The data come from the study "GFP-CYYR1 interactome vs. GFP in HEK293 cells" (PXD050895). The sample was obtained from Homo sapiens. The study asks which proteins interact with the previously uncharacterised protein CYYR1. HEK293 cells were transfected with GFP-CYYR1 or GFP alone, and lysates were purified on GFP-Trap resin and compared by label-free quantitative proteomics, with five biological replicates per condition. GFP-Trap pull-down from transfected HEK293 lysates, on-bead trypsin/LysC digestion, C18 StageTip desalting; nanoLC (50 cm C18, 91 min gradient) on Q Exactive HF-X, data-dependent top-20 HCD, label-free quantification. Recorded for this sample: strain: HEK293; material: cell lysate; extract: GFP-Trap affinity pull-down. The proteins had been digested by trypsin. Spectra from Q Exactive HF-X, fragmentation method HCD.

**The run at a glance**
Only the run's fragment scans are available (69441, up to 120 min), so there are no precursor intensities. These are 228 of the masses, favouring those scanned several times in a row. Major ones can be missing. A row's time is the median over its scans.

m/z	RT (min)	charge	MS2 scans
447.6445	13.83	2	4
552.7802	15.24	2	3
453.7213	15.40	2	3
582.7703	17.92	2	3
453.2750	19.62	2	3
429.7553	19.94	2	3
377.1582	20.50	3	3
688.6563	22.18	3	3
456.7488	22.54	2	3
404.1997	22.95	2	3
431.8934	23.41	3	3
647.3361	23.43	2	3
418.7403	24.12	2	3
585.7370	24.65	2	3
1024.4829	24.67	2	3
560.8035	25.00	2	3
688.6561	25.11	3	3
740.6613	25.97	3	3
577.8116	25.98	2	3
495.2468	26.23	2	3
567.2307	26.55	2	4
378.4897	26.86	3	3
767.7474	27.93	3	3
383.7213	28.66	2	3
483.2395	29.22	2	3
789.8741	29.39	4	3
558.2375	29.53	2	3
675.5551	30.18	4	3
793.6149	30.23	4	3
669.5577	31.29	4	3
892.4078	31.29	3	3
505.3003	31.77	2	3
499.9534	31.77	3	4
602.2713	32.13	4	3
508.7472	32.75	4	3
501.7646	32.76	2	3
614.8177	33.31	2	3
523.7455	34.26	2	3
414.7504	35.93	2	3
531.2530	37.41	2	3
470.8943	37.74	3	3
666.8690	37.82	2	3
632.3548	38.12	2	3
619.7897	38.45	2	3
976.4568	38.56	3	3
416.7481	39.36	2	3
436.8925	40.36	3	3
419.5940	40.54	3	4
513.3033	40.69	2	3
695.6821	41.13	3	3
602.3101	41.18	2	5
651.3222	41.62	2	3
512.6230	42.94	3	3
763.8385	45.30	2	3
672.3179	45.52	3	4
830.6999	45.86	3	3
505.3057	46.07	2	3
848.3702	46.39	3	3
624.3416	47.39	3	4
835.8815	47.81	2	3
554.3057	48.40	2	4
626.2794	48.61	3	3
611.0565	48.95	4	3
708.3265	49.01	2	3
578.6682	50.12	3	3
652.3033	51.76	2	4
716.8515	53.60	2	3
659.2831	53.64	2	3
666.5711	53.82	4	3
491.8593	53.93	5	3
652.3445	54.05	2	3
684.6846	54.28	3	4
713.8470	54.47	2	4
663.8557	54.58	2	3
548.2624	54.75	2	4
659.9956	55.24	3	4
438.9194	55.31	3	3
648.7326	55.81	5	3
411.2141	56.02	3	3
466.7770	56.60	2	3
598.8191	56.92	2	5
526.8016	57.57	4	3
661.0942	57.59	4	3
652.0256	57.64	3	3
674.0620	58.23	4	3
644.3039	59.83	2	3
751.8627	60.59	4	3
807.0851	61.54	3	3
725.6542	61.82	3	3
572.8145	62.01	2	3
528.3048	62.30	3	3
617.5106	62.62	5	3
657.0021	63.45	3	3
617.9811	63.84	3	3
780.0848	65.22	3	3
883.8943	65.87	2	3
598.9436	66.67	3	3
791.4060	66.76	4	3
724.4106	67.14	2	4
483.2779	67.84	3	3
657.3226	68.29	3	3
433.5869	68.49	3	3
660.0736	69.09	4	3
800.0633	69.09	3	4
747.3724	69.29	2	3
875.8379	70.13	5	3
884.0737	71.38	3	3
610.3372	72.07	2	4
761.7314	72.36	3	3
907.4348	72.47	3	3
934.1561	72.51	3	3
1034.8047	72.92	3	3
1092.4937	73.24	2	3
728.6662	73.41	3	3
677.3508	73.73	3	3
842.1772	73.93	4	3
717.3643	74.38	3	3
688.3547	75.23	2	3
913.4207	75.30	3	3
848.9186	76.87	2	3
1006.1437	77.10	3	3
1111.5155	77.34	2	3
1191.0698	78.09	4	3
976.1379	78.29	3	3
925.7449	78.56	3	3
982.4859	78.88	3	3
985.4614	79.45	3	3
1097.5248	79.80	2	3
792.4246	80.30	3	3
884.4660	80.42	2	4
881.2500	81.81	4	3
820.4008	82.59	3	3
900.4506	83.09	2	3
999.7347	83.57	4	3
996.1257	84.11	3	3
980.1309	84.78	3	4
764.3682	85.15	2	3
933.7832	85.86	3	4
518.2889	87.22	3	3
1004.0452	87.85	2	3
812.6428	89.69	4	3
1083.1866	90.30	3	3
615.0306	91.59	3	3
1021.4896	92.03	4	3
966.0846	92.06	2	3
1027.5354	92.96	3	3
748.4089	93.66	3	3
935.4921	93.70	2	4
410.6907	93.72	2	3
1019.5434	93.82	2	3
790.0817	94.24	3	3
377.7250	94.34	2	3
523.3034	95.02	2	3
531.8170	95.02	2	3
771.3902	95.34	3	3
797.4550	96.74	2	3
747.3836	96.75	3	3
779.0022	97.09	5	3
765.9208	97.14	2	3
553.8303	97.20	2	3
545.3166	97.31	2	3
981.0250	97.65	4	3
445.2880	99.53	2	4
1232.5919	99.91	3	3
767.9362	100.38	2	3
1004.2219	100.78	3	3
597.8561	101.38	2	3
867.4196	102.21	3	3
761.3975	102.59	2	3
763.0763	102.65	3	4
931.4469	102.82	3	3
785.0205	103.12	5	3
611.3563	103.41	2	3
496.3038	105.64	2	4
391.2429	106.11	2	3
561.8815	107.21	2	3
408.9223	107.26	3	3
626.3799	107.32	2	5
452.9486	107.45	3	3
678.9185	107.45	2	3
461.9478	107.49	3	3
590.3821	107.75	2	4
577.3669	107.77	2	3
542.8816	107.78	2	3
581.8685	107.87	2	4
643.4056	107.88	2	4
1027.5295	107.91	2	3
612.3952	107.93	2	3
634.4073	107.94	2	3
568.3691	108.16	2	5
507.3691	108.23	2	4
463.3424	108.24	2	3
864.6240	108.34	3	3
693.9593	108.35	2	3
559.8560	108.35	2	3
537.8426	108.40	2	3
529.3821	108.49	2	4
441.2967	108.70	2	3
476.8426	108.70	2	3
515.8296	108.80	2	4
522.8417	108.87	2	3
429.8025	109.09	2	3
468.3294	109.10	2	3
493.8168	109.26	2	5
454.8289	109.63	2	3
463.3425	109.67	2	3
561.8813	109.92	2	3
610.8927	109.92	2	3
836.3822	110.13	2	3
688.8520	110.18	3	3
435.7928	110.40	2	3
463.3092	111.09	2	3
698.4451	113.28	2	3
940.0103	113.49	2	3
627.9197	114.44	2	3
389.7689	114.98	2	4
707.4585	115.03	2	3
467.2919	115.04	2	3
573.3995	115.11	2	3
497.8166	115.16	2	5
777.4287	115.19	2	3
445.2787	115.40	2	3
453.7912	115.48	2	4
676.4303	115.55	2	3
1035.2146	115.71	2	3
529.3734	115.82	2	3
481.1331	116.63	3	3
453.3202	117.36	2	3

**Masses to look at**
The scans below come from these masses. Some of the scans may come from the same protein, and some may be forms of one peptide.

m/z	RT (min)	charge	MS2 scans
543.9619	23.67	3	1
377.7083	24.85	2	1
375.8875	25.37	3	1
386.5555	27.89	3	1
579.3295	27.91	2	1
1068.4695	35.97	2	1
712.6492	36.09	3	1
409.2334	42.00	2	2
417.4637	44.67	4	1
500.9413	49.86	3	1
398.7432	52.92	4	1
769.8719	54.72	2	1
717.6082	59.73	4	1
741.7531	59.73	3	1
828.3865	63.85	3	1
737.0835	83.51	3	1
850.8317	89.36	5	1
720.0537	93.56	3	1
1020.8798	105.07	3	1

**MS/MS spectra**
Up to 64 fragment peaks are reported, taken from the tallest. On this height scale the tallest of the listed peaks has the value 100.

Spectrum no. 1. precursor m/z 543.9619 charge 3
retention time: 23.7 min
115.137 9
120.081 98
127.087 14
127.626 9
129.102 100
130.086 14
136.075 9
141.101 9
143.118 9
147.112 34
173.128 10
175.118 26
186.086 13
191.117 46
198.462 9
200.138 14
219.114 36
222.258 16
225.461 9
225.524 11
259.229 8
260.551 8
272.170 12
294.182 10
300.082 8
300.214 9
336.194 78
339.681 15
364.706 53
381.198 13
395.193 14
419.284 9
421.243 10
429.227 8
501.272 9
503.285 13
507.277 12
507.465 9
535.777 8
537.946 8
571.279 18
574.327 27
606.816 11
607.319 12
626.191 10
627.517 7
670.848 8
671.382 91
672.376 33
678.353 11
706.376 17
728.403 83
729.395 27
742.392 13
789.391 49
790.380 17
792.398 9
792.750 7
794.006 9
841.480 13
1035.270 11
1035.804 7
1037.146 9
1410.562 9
Likeliest peptide: FAAKGEGQLGPAERAK
Reliability: high, 99%
Alternatives: none in contention
Peaks accounted for:
  147.112 y1
  503.285 y4
  574.327 y5
  671.382 y6
  336.194 y6^2+
  728.403 y7
  364.706 y7^2+
  841.480 y8
  421.243 y8^2+
  606.816 y12^2+
  706.376 y14^2+
  219.114 b2
  789.391 b8
  395.193 b8^2+
  742.392 b15^2+
  129.102 y1-H2O
  130.086 y1-NH3
  200.138 y2-H2O
  191.117 a2
  186.086 int GQ
  120.081 immonium F
  607.319 y12^2+ iso1

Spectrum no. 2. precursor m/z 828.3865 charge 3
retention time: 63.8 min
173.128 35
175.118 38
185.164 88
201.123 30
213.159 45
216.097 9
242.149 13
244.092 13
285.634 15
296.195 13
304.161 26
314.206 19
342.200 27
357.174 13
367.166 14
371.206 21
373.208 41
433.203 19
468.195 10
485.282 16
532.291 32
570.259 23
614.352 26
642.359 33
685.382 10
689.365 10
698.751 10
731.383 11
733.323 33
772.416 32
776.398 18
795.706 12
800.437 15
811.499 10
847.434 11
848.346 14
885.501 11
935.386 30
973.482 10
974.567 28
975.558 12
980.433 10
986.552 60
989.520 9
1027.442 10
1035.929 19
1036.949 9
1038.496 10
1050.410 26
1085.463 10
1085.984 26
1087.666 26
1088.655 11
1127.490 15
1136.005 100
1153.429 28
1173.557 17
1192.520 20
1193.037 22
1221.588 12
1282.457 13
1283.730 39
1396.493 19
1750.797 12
Likeliest peptide: VLTVLREYINECDSDYHEER
Reliability: high, 99%
Alternatives: none in contention
Peaks accounted for:
  175.118 y1
  304.161 y2
  433.203 y3
  570.259 y4
  285.634 y4^2+
  733.323 y5
  367.166 y5^2+
  848.346 y6
  935.386 y7
  468.195 y7^2+
  1050.410 y8
  1153.429 y9
  1282.457 y10
  1396.493 y11
  698.751 y11^2+
  1035.929 y16^2+
  1085.463 y17^2+
  1136.005 y18^2+
  213.159 b2
  314.206 b3
  811.499 b7
  974.567 b8
  1087.666 b9
  1750.797 b15
  1027.442 y16-NH3^2+
  1127.490 y18-NH3^2+
  296.195 b3-H2O
  185.164 a2
  173.128 int TV-CO
  201.123 int TV
  216.097 int NE-CO
  244.092 int NE
  357.174 int INE

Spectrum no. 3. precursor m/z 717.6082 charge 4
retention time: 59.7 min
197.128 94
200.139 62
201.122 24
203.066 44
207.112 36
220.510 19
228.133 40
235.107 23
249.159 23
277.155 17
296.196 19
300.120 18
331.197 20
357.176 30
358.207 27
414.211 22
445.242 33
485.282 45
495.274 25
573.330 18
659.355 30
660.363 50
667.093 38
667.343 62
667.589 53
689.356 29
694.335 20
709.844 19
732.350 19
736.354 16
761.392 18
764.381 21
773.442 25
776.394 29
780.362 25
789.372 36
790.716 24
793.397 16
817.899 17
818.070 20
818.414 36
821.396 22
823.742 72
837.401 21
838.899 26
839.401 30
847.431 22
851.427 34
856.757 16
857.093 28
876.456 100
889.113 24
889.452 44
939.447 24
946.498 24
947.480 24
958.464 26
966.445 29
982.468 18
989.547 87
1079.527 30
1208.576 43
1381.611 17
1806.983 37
Likeliest peptide: SDPVVSYRETVSEESNVLCLSKSPNK
Reliability: high, 99%
Alternatives: none in contention
Peaks accounted for:
  358.207 y3
  445.242 y4
  573.330 y5
  660.363 y6
  773.442 y7
  876.456 y8
  989.547 y9
  495.274 y9^2+
  817.899 y15^2+
  982.468 y18^2+
  790.716 y21^3+
  823.742 y22^3+
  856.757 y23^3+
  889.113 y24^3+
  667.093 y24^4+
  203.066 b2
  300.120 b3
  837.401 b23^3+
  296.196 int PVV
  667.343 y24^4+ iso1
  667.589 y24^4+ iso2
  857.093 y23^3+ iso1
  889.452 y24^3+ iso1

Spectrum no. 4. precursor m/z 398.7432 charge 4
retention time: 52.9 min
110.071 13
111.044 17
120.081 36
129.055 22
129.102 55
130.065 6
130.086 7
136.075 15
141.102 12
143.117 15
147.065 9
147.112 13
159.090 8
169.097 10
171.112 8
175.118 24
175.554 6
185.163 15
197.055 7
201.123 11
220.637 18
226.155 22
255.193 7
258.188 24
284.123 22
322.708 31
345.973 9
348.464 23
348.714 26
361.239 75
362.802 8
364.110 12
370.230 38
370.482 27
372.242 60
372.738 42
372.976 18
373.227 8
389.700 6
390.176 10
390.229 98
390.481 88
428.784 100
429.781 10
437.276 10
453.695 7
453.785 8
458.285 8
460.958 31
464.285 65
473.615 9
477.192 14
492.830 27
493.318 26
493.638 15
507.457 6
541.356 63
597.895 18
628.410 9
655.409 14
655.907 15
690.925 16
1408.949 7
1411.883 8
Likeliest peptide: NPADLPKLVEGLK[Trimethyl]R
Reliability: fairly high, 85%
Alternatives: something else - very low, 15%
Peaks accounted for:
  175.118 y1
  258.188 y4^2+
  322.708 y5^2+
  372.242 y6^2+
  428.784 y7^2+
  492.830 y8^2+
  541.356 y9^2+
  361.239 y9^3+
  597.895 y10^2+
  655.409 y11^2+
  437.276 y11^3+
  690.925 y12^2+
  460.958 y12^3+
  370.230 y13^4+
  284.123 int PAD
  370.482 y13^4+ iso1
  655.907 y11^2+ iso1

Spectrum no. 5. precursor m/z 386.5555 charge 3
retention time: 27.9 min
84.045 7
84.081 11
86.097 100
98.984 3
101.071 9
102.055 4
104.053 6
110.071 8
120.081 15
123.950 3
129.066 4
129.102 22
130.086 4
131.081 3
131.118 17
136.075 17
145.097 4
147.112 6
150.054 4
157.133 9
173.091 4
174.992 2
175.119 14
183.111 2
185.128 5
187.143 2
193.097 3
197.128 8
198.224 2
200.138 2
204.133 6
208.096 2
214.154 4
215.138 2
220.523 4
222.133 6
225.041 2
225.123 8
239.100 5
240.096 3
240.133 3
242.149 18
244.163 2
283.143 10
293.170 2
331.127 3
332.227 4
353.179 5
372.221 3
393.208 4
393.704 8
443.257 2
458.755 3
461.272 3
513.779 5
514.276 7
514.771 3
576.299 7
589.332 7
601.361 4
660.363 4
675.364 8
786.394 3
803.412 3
Likeliest peptide: LQIQVDEKGK
Reliability: high, 99%
Alternatives: none in contention
Peaks accounted for:
  147.112 y1
  204.133 y2
  332.227 y3
  461.272 y4
  576.299 y5
  675.364 y6
  803.412 y7
  458.755 y8^2+
  242.149 b2
  129.102 y1-H2O
  130.086 y1-NH3
  443.257 y4-H2O
  222.133 y4-H2O^2+
  786.394 y7-NH3
  393.208 y7-H2O^2+
  393.704 y7-NH3^2+
  513.779 y9-H2O^2+
  514.276 y9-NH3^2+
  225.123 b2-NH3
  214.154 a2
  84.045 immonium E-H2O
  84.081 immonium K-NH3
  86.097 immonium L/I
  101.071 immonium Q
  102.055 immonium E

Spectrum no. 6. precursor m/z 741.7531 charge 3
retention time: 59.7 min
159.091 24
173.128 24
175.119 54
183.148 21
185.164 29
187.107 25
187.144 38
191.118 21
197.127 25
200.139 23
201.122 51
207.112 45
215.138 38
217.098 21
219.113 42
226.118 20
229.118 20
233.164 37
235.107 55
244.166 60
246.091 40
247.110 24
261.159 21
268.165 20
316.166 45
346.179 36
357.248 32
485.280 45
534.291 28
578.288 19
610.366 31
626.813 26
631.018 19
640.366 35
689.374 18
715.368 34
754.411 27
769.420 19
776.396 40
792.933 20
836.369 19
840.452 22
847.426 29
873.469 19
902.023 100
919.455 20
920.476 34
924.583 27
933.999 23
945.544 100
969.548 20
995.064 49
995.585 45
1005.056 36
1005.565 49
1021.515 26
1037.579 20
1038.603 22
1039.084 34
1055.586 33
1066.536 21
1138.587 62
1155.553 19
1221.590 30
Likeliest peptide: FSVSPVVRVAVEAKNPADLPK
Reliability: fairly high, 90%
Alternatives: none in contention
Peaks accounted for:
  244.166 y2
  357.248 y3
  640.366 y6
  754.411 y7
  902.023 y17^2+
  945.544 y18^2+
  995.064 y19^2+
  1038.603 y20^2+
  235.107 b2
  933.999 b18^2+
  1039.084 b20^2+
  217.098 b2-H2O
  316.166 b3-H2O
  207.112 a2

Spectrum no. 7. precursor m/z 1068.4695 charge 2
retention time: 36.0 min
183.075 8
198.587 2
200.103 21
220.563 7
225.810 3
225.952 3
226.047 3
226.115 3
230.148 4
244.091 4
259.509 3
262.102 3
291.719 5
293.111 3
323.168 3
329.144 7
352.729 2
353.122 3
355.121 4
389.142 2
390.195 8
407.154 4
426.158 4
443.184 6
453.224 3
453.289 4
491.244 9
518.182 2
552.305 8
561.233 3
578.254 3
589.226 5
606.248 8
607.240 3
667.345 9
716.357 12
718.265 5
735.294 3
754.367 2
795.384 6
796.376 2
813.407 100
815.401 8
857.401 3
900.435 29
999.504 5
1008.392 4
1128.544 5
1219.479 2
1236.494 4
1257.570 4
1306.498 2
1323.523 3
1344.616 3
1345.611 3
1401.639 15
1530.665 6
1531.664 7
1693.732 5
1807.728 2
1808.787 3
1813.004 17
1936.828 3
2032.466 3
Likeliest peptide: AQENYEGSEEVSPPQTKDQ
Reliability: high, 99%
Alternatives: none in contention
Peaks accounted for:
  262.102 y2
  390.195 y3
  491.244 y4
  716.357 y6
  813.407 y7
  900.435 y8
  999.504 y9
  1128.544 y10
  1344.616 y12
  1401.639 y13
  1530.665 y14
  1693.732 y15
  1936.828 y17
  200.103 b2
  329.144 b3
  443.184 b4
  606.248 b5
  735.294 b6
  1008.392 b9
  1236.494 b11
  1323.523 b12
  244.091 y2-H2O
  796.376 y7-NH3
  183.075 b2-NH3
  426.158 b4-NH3
  589.226 b5-NH3
  718.265 b6-NH3
  1219.479 b11-NH3
  1306.498 b12-NH3
  578.254 a5
  226.115 int PQ
  230.148 int TK
  293.111 int YE
  323.168 int PPQ
  389.142 int ENY-H2O
  407.154 int ENY
  1345.611 y12 iso1
  1531.664 y14 iso1

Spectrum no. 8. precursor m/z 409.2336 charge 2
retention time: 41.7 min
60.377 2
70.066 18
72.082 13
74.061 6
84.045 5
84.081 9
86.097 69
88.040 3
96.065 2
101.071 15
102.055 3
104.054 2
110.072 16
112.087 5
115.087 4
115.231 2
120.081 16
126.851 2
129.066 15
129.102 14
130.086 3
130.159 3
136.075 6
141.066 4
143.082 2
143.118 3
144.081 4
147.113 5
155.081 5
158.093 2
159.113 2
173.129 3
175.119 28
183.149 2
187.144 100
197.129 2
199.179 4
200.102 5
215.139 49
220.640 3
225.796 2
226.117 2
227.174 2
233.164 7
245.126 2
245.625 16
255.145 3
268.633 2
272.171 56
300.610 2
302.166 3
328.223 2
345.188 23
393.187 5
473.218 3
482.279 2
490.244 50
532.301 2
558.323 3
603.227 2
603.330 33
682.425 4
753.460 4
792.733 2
Likeliest peptide: TILPMSR
Reliability: fairly high, 95%
Alternatives: none in contention
Peaks accounted for:
  175.119 y1
  393.187 y3
  490.244 y4
  245.625 y4^2+
  603.330 y5
  302.166 y5^2+
  215.139 b2
  328.223 b3
  158.093 y1-NH3
  245.126 y2-NH3
  473.218 y4-NH3
  197.129 b2-H2O
  74.061 a1
  187.144 a2
  199.179 int IL-CO
  227.174 int IL
  70.066 immonium P
  86.097 immonium L/I
  104.054 immonium M
  112.087 immonium R-NH3

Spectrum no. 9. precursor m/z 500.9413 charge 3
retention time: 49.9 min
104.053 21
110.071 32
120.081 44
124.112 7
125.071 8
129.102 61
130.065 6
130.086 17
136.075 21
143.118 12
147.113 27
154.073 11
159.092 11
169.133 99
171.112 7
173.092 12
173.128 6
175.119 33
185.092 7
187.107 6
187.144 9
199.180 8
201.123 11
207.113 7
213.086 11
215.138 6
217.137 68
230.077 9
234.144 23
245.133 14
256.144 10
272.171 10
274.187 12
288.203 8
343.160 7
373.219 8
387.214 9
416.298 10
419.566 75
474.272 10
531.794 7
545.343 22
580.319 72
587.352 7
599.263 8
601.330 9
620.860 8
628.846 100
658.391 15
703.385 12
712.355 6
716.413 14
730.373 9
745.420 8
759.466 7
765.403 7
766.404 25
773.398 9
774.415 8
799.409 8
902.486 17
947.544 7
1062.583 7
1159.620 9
Likeliest peptide: LMPPDSTTIEKLR
Reliability: high, 99%
Alternatives: none in contention
Peaks accounted for:
  175.119 y1
  288.203 y2
  416.298 y3
  545.343 y4
  759.466 y6
  947.544 y8
  474.272 y8^2+
  1062.583 y9
  531.794 y9^2+
  1159.620 y10
  580.319 y10^2+
  387.214 y10^3+
  628.846 y11^2+
  419.566 y11^3+
  245.133 b2
  217.137 a2
  599.263 int PPDSTT
  104.053 immonium M
Likely interfering peptide: ARFGLSAAEDITPR (3+, m/z 501.94): y2 272.171, y3 373.219, y5 601.330, b7 703.385, y6 730.373

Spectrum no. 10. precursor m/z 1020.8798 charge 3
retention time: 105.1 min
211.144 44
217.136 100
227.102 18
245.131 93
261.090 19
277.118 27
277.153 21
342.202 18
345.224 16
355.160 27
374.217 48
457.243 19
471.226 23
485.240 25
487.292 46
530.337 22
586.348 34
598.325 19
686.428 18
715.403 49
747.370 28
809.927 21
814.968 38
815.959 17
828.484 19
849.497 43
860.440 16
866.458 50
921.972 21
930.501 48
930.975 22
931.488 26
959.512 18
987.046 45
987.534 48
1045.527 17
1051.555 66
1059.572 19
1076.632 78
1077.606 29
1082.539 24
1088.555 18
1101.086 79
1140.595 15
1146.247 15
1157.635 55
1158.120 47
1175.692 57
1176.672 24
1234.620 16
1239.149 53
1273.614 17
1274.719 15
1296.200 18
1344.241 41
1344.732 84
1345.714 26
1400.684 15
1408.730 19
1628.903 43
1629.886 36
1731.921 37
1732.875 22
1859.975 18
Likeliest peptide: LMEPIYLVEIQCPEQVVGGIYGVLNRK
Reliability: high, 99%
Alternatives: none in contention
Peaks accounted for:
  530.337 y4
  686.428 y6
  849.497 y7
  1076.632 y10
  1175.692 y11
  1628.903 y15
  814.968 y15^2+
  1731.921 y16
  866.458 y16^2+
  1859.975 y17
  930.501 y17^2+
  987.046 y18^2+
  1051.555 y19^2+
  1101.086 y20^2+
  1157.635 y21^2+
  1239.149 y22^2+
  1344.241 y24^2+
  1408.730 y25^2+
  245.131 b2
  471.226 b4
  747.370 b6
  959.512 b8
  1088.555 b9
  921.972 y17-NH3^2+
  217.136 a2
  211.144 int PI
  227.102 int EP
  261.090 int ME
  277.153 int IY
  342.202 int LVE
  355.160 int PEQ
  487.292 int PIYL
  715.403 int PIYLVE
  1344.732 y24^2+ iso1

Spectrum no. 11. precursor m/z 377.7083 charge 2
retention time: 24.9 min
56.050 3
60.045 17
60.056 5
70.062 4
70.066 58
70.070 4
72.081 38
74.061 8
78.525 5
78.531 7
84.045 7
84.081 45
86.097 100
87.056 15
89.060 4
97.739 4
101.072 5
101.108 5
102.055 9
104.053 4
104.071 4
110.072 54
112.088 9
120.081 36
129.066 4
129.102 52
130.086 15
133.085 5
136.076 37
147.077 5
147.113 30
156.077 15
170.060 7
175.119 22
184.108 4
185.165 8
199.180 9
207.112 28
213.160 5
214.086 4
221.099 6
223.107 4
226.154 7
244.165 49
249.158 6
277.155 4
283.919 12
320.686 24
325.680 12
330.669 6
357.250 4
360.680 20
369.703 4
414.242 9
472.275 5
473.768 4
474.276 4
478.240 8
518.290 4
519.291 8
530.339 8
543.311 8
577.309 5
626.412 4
Likeliest peptide: NPADLPK
Reliability: high, 99%
Alternatives: none in contention
Peaks accounted for:
  147.113 y1
  244.165 y2
  357.250 y3
  472.275 y4
  543.311 y5
  320.686 y6^2+
  129.102 y1-H2O
  130.086 y1-NH3
  226.154 y2-H2O
  87.056 a1
  184.108 a2
  70.066 immonium P
  84.081 immonium K-NH3
  86.097 immonium L/I
  101.108 immonium K

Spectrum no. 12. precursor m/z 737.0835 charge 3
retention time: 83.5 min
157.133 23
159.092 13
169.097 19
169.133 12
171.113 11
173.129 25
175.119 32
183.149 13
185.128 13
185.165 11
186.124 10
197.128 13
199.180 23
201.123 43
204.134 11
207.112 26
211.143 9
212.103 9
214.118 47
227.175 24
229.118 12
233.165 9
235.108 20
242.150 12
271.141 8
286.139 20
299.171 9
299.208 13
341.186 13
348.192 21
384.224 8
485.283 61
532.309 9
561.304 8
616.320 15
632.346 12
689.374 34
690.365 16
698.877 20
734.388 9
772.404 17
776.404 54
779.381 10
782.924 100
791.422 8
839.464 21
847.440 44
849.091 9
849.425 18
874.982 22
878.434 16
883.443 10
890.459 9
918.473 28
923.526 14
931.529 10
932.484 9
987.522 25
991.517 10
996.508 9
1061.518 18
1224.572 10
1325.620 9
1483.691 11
Likeliest peptide: SFLLALPAPLVTPEASAEARR
Reliability: fairly high, 90%
Alternatives: none in contention
Peaks accounted for:
  175.119 y1
  689.374 y6
  698.877 y13^2+
  734.388 y14^2+
  782.924 y15^2+
  839.464 y16^2+
  874.982 y17^2+
  931.529 y18^2+
  235.108 b2
  348.192 b3
  532.309 b5
  690.365 y13-NH3^2+
  207.112 a2

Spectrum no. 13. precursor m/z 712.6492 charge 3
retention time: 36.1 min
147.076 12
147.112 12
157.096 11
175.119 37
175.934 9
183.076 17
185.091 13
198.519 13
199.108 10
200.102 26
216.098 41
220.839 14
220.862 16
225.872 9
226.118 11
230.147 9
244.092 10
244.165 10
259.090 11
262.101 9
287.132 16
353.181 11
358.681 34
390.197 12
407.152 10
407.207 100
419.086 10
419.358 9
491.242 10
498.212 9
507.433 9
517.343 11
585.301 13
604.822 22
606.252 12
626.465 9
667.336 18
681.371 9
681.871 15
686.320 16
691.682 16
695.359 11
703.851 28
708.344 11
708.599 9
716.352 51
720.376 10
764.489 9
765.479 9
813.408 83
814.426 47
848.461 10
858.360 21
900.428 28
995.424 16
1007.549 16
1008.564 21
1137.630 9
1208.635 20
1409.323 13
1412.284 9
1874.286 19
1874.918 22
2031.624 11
The same neutral mass as scan 7, in a different charge state and at about the same time. Shared peaks include that scan's b2, b5, y2, y3, y4, y6, y7 and y8.
Likeliest peptide: AQENYEGSEEVSPPQTKDQ
Reliability: high, 99%
Alternatives: none in contention
Peaks accounted for:
  147.076 y1
  262.101 y2
  390.197 y3
  491.242 y4
  716.352 y6
  358.681 y6^2+
  813.408 y7
  407.207 y7^2+
  900.428 y8
  200.102 b2
  606.252 b5
  995.424 b18^2+
  244.092 y2-H2O
  183.076 b2-NH3
  407.152 int ENY
  667.336 int PPQTKD

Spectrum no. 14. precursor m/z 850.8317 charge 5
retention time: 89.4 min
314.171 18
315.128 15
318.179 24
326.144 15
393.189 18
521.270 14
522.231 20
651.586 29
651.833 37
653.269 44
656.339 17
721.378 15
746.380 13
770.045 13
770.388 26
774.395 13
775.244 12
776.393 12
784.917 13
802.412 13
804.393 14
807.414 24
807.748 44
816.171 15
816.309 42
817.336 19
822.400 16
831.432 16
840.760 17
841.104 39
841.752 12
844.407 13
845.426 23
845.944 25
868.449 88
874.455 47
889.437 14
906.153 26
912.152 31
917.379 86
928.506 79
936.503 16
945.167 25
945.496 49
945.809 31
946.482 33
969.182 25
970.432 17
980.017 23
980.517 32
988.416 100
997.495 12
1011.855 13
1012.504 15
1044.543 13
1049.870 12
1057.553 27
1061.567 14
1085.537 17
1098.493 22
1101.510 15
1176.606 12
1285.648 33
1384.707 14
Likeliest peptide: SPHVFYRHDLINQLQHNHALVTLVAENLATYMESMR at M+2
Reliability: fairly high, 85%
Alternatives: something else - very low, 15%
Peaks accounted for:
  393.189 y3
  522.231 y4
  653.269 y5
  917.379 y7
  988.416 y8
  1101.510 y9
  804.393 b13^2+
  746.380 b18^3+
  770.045 b19^3+
  807.748 b20^3+
  840.760 b21^3+
  874.455 b22^3+
  912.152 b23^3+
  945.167 b24^3+
  1011.855 b26^3+
  1049.870 b27^3+
  997.495 y18-H2O^2+
  315.128 int AEN
  945.496 b24^3+ iso1

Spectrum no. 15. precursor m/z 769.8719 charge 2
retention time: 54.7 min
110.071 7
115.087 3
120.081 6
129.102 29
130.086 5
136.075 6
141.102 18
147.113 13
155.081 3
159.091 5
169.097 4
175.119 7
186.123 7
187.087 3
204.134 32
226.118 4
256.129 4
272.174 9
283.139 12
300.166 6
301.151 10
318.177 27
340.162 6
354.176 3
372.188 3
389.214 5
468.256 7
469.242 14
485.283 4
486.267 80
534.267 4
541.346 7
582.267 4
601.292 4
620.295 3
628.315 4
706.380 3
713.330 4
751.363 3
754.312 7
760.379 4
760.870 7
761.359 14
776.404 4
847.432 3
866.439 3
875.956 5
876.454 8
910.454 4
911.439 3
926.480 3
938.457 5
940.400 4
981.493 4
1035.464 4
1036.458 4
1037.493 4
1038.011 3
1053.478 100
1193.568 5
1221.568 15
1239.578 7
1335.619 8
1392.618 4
Likeliest peptide: LWGDRYFDPANGK
Reliability: high, 99%
Alternatives: none in contention
Peaks accounted for:
  147.113 y1
  204.134 y2
  318.177 y3
  389.214 y4
  486.267 y5
  601.292 y6
  301.151 y6^2+
  534.267 y9^2+
  1239.578 y11
  620.295 y11^2+
  713.330 y12^2+
  628.315 b5
  938.457 b7
  1053.478 b8
  1221.568 b10
  1335.619 b11
  129.102 y1-H2O
  130.086 y1-NH3
  186.123 y2-H2O
  300.166 y3-H2O
  372.188 y4-NH3
  469.242 y5-NH3
  1035.464 b8-H2O
  1036.458 b8-NH3
  272.174 a2
  910.454 a7
  1193.568 a10
  760.870 parent-H2O^2+
  761.359 parent-NH3^2+
  141.102 int PA-CO
  169.097 int PA
  283.139 int PAN
  340.162 int PANG
  582.267 int DRYF
  120.081 immonium F
  136.075 immonium Y
  159.091 immonium W

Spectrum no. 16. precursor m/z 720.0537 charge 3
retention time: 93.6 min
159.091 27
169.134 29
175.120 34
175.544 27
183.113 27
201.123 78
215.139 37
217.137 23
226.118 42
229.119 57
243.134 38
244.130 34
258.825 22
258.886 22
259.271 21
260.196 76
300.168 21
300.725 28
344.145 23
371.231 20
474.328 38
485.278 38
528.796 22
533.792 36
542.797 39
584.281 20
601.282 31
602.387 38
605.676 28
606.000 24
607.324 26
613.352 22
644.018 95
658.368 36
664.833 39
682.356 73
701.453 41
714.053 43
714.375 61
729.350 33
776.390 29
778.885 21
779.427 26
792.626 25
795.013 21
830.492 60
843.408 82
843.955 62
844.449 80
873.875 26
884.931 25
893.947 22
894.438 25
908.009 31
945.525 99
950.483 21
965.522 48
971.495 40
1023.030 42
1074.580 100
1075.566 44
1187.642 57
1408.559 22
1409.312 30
Likeliest peptide: LDDKELEKLEDEVQTLLK
Reliability: high, 99%
Alternatives: none in contention
Peaks accounted for:
  260.196 y2
  474.328 y4
  602.387 y5
  701.453 y6
  830.492 y7
  945.525 y8
  1074.580 y9
  1187.642 y10
  658.368 y11^2+
  779.427 y13^2+
  843.955 y14^2+
  908.009 y15^2+
  605.676 y15^3+
  965.522 y16^2+
  644.018 y16^3+
  1023.030 y17^2+
  682.356 y17^3+
  229.119 b2
  344.145 b3
  601.282 b5
  714.375 b6
  843.408 b7
  971.495 b8
  542.797 b9^2+
  607.324 b10^2+
  664.833 b11^2+
  729.350 b12^2+
  778.885 b13^2+
  533.792 b9-H2O^2+
  884.931 b15-NH3^2+
  201.123 a2
  714.053 parent-H2O^3+
  215.139 int TL
  243.134 int EL
  244.130 int DK
  371.231 int KEL

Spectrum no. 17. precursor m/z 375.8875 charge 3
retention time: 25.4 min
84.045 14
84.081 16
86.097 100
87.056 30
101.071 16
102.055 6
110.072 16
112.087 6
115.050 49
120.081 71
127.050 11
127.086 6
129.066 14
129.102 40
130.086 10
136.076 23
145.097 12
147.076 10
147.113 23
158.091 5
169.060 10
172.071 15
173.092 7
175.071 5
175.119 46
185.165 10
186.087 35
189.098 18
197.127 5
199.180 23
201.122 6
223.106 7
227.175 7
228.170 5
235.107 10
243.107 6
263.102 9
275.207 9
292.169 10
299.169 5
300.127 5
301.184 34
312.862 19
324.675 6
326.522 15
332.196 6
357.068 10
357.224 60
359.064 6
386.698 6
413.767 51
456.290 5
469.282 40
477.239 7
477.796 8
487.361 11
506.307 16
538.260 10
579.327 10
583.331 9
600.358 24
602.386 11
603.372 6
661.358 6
Likeliest peptide: GGGQIIPTARR
Reliability: high, 99%
Alternatives: none in contention
Peaks accounted for:
  175.119 y1
  600.358 y5
  357.224 y6^2+
  413.767 y7^2+
  477.796 y8^2+
  506.307 y9^2+
  115.050 b2
  172.071 b3
  300.127 b4
  158.091 y1-NH3
  583.331 y5-NH3
  292.169 y5-NH3^2+
  469.282 y8-NH3^2+
  87.056 a2
  145.097 int TA-CO
  173.092 int TA
  186.087 int GQ
  199.180 int II-CO
  227.175 int II
  243.107 int GGQ
  299.169 int GQI
  84.045 immonium Q-NH3
  86.097 immonium L/I
  101.071 immonium Q
  112.087 immonium R-NH3

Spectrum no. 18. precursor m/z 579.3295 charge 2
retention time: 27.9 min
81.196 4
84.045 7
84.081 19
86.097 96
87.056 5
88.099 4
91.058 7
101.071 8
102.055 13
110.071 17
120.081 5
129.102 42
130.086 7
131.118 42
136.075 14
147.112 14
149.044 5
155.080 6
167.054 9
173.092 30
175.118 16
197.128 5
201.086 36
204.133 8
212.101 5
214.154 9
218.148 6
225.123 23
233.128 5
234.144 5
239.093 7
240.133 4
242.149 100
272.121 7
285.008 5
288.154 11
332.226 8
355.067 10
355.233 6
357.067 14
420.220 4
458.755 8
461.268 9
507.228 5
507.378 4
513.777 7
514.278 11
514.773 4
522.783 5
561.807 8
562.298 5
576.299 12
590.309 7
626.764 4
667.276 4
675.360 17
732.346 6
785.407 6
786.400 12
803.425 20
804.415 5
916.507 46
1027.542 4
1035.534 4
Same neutral mass as scan 5, in a different charge state and at about the same time. Recurring here: scan 5's y1, y2, y3, y4, y5, y6, y7 and y8^2+.
Likeliest peptide: LQIQVDEKGK
Reliability: high, 99%
Alternatives: none in contention
Peaks accounted for:
  147.112 y1
  204.133 y2
  332.226 y3
  461.268 y4
  576.299 y5
  675.360 y6
  803.425 y7
  916.507 y8
  458.755 y8^2+
  522.783 y9^2+
  242.149 b2
  355.233 b3
  129.102 y1-H2O
  130.086 y1-NH3
  785.407 y7-H2O
  786.400 y7-NH3
  1027.542 y9-NH3
  513.777 y9-H2O^2+
  514.278 y9-NH3^2+
  225.123 b2-NH3
  214.154 a2
  84.045 immonium E-H2O
  84.081 immonium K-NH3
  86.097 immonium L/I
  101.071 immonium Q
  102.055 immonium E

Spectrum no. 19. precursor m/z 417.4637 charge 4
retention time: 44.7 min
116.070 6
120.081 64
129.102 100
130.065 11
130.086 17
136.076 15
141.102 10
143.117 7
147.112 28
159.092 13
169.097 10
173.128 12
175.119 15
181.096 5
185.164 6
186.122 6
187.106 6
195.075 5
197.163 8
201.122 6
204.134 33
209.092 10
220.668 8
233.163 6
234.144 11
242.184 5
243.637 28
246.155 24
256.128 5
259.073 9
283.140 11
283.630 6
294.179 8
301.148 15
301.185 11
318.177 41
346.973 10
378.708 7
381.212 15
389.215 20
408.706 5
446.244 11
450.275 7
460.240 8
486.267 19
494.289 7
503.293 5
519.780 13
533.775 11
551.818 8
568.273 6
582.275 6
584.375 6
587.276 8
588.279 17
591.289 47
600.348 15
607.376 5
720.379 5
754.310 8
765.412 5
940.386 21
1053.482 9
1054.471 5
Relative to scan 15, the neutral mass is about 128.10 Da heavier. The peaks in common include that scan's y1, y2, y3, y4, y5 and y6^2+.
Likeliest peptide: KLWGDRYFDPANGK
Reliability: high, 99%
Alternatives: none in contention
Peaks accounted for:
  147.112 y1
  204.134 y2
  318.177 y3
  389.215 y4
  486.267 y5
  243.637 y5^2+
  301.148 y6^2+
  242.184 b2
  378.708 b6^2+
  460.240 b7^2+
  533.775 b8^2+
  591.289 b9^2+
  129.102 y1-H2O
  130.086 y1-NH3
  186.122 y2-H2O
  187.106 y2-NH3
  234.144 b4-H2O^2+
  582.275 b9-H2O^2+
  141.102 int PA-CO
  169.097 int PA
  283.140 int PAN
  120.081 immonium F
  136.076 immonium Y
  159.092 immonium W

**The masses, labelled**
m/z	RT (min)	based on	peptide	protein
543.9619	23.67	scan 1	FAAKGEGQLGPAERAK	EEF2
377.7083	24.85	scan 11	NPADLPK	EEF2
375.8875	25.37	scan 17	GGGQIIPTARR	EEF2 (or a close relative)
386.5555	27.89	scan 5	LQIQVDEKGK	ISCU
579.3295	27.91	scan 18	LQIQVDEKGK	ISCU
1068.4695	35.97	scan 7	AQENYEGSEEVSPPQTKDQ	USP9X
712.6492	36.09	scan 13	AQENYEGSEEVSPPQTKDQ	USP9X
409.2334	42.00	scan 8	TILPMSR	USP9X
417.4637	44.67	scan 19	KLWGDRYFDPANGK	EEF2
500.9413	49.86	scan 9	LMPPDSTTIEKLR	USP9X
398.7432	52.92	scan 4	NPADLPKLVEGLK[Trimethyl]R	EEF2
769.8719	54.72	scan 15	LWGDRYFDPANGK	EEF2
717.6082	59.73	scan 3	SDPVVSYRETVSEESNVLCLSKSPNK	EEF2
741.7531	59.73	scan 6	FSVSPVVRVAVEAKNPADLPK	EEF2
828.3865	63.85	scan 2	VLTVLREYINECDSDYHEER	USP9X
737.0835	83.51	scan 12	SFLLALPAPLVTPEASAEARR	PIK3R2
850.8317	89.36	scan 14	SPHVFYRHDLINQLQHNHALVTLVAENLATYMESMR at M+2	USP9X
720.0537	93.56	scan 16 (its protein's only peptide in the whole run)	LDDKELEKLEDEVQTLLK	HAUS3 (rests on one peptide)
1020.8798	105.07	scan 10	LMEPIYLVEIQCPEQVVGGIYGVLNRK	EEF2

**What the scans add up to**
- Scans 1, 3, 4, 6, 10, 11, 15, 17 and 19: 9 peptides of Elongation factor 2 (EEF2, P13639). These scans cover residues 236-251, 259-272, 499-526, 573-598, 717-727 and 740-766 of its 858 residues. 1 of the peptides could also come from a close relative.
- Scans 2, 7, 8, 9, 13 and 14: 5 peptides of Ubiquitin carboxyl-terminal hydrolase 9X (USP9X, Q93008). These scans cover residues 593-628, 853-879, 1046-1058 and 2536-2554 of its 2554 residues.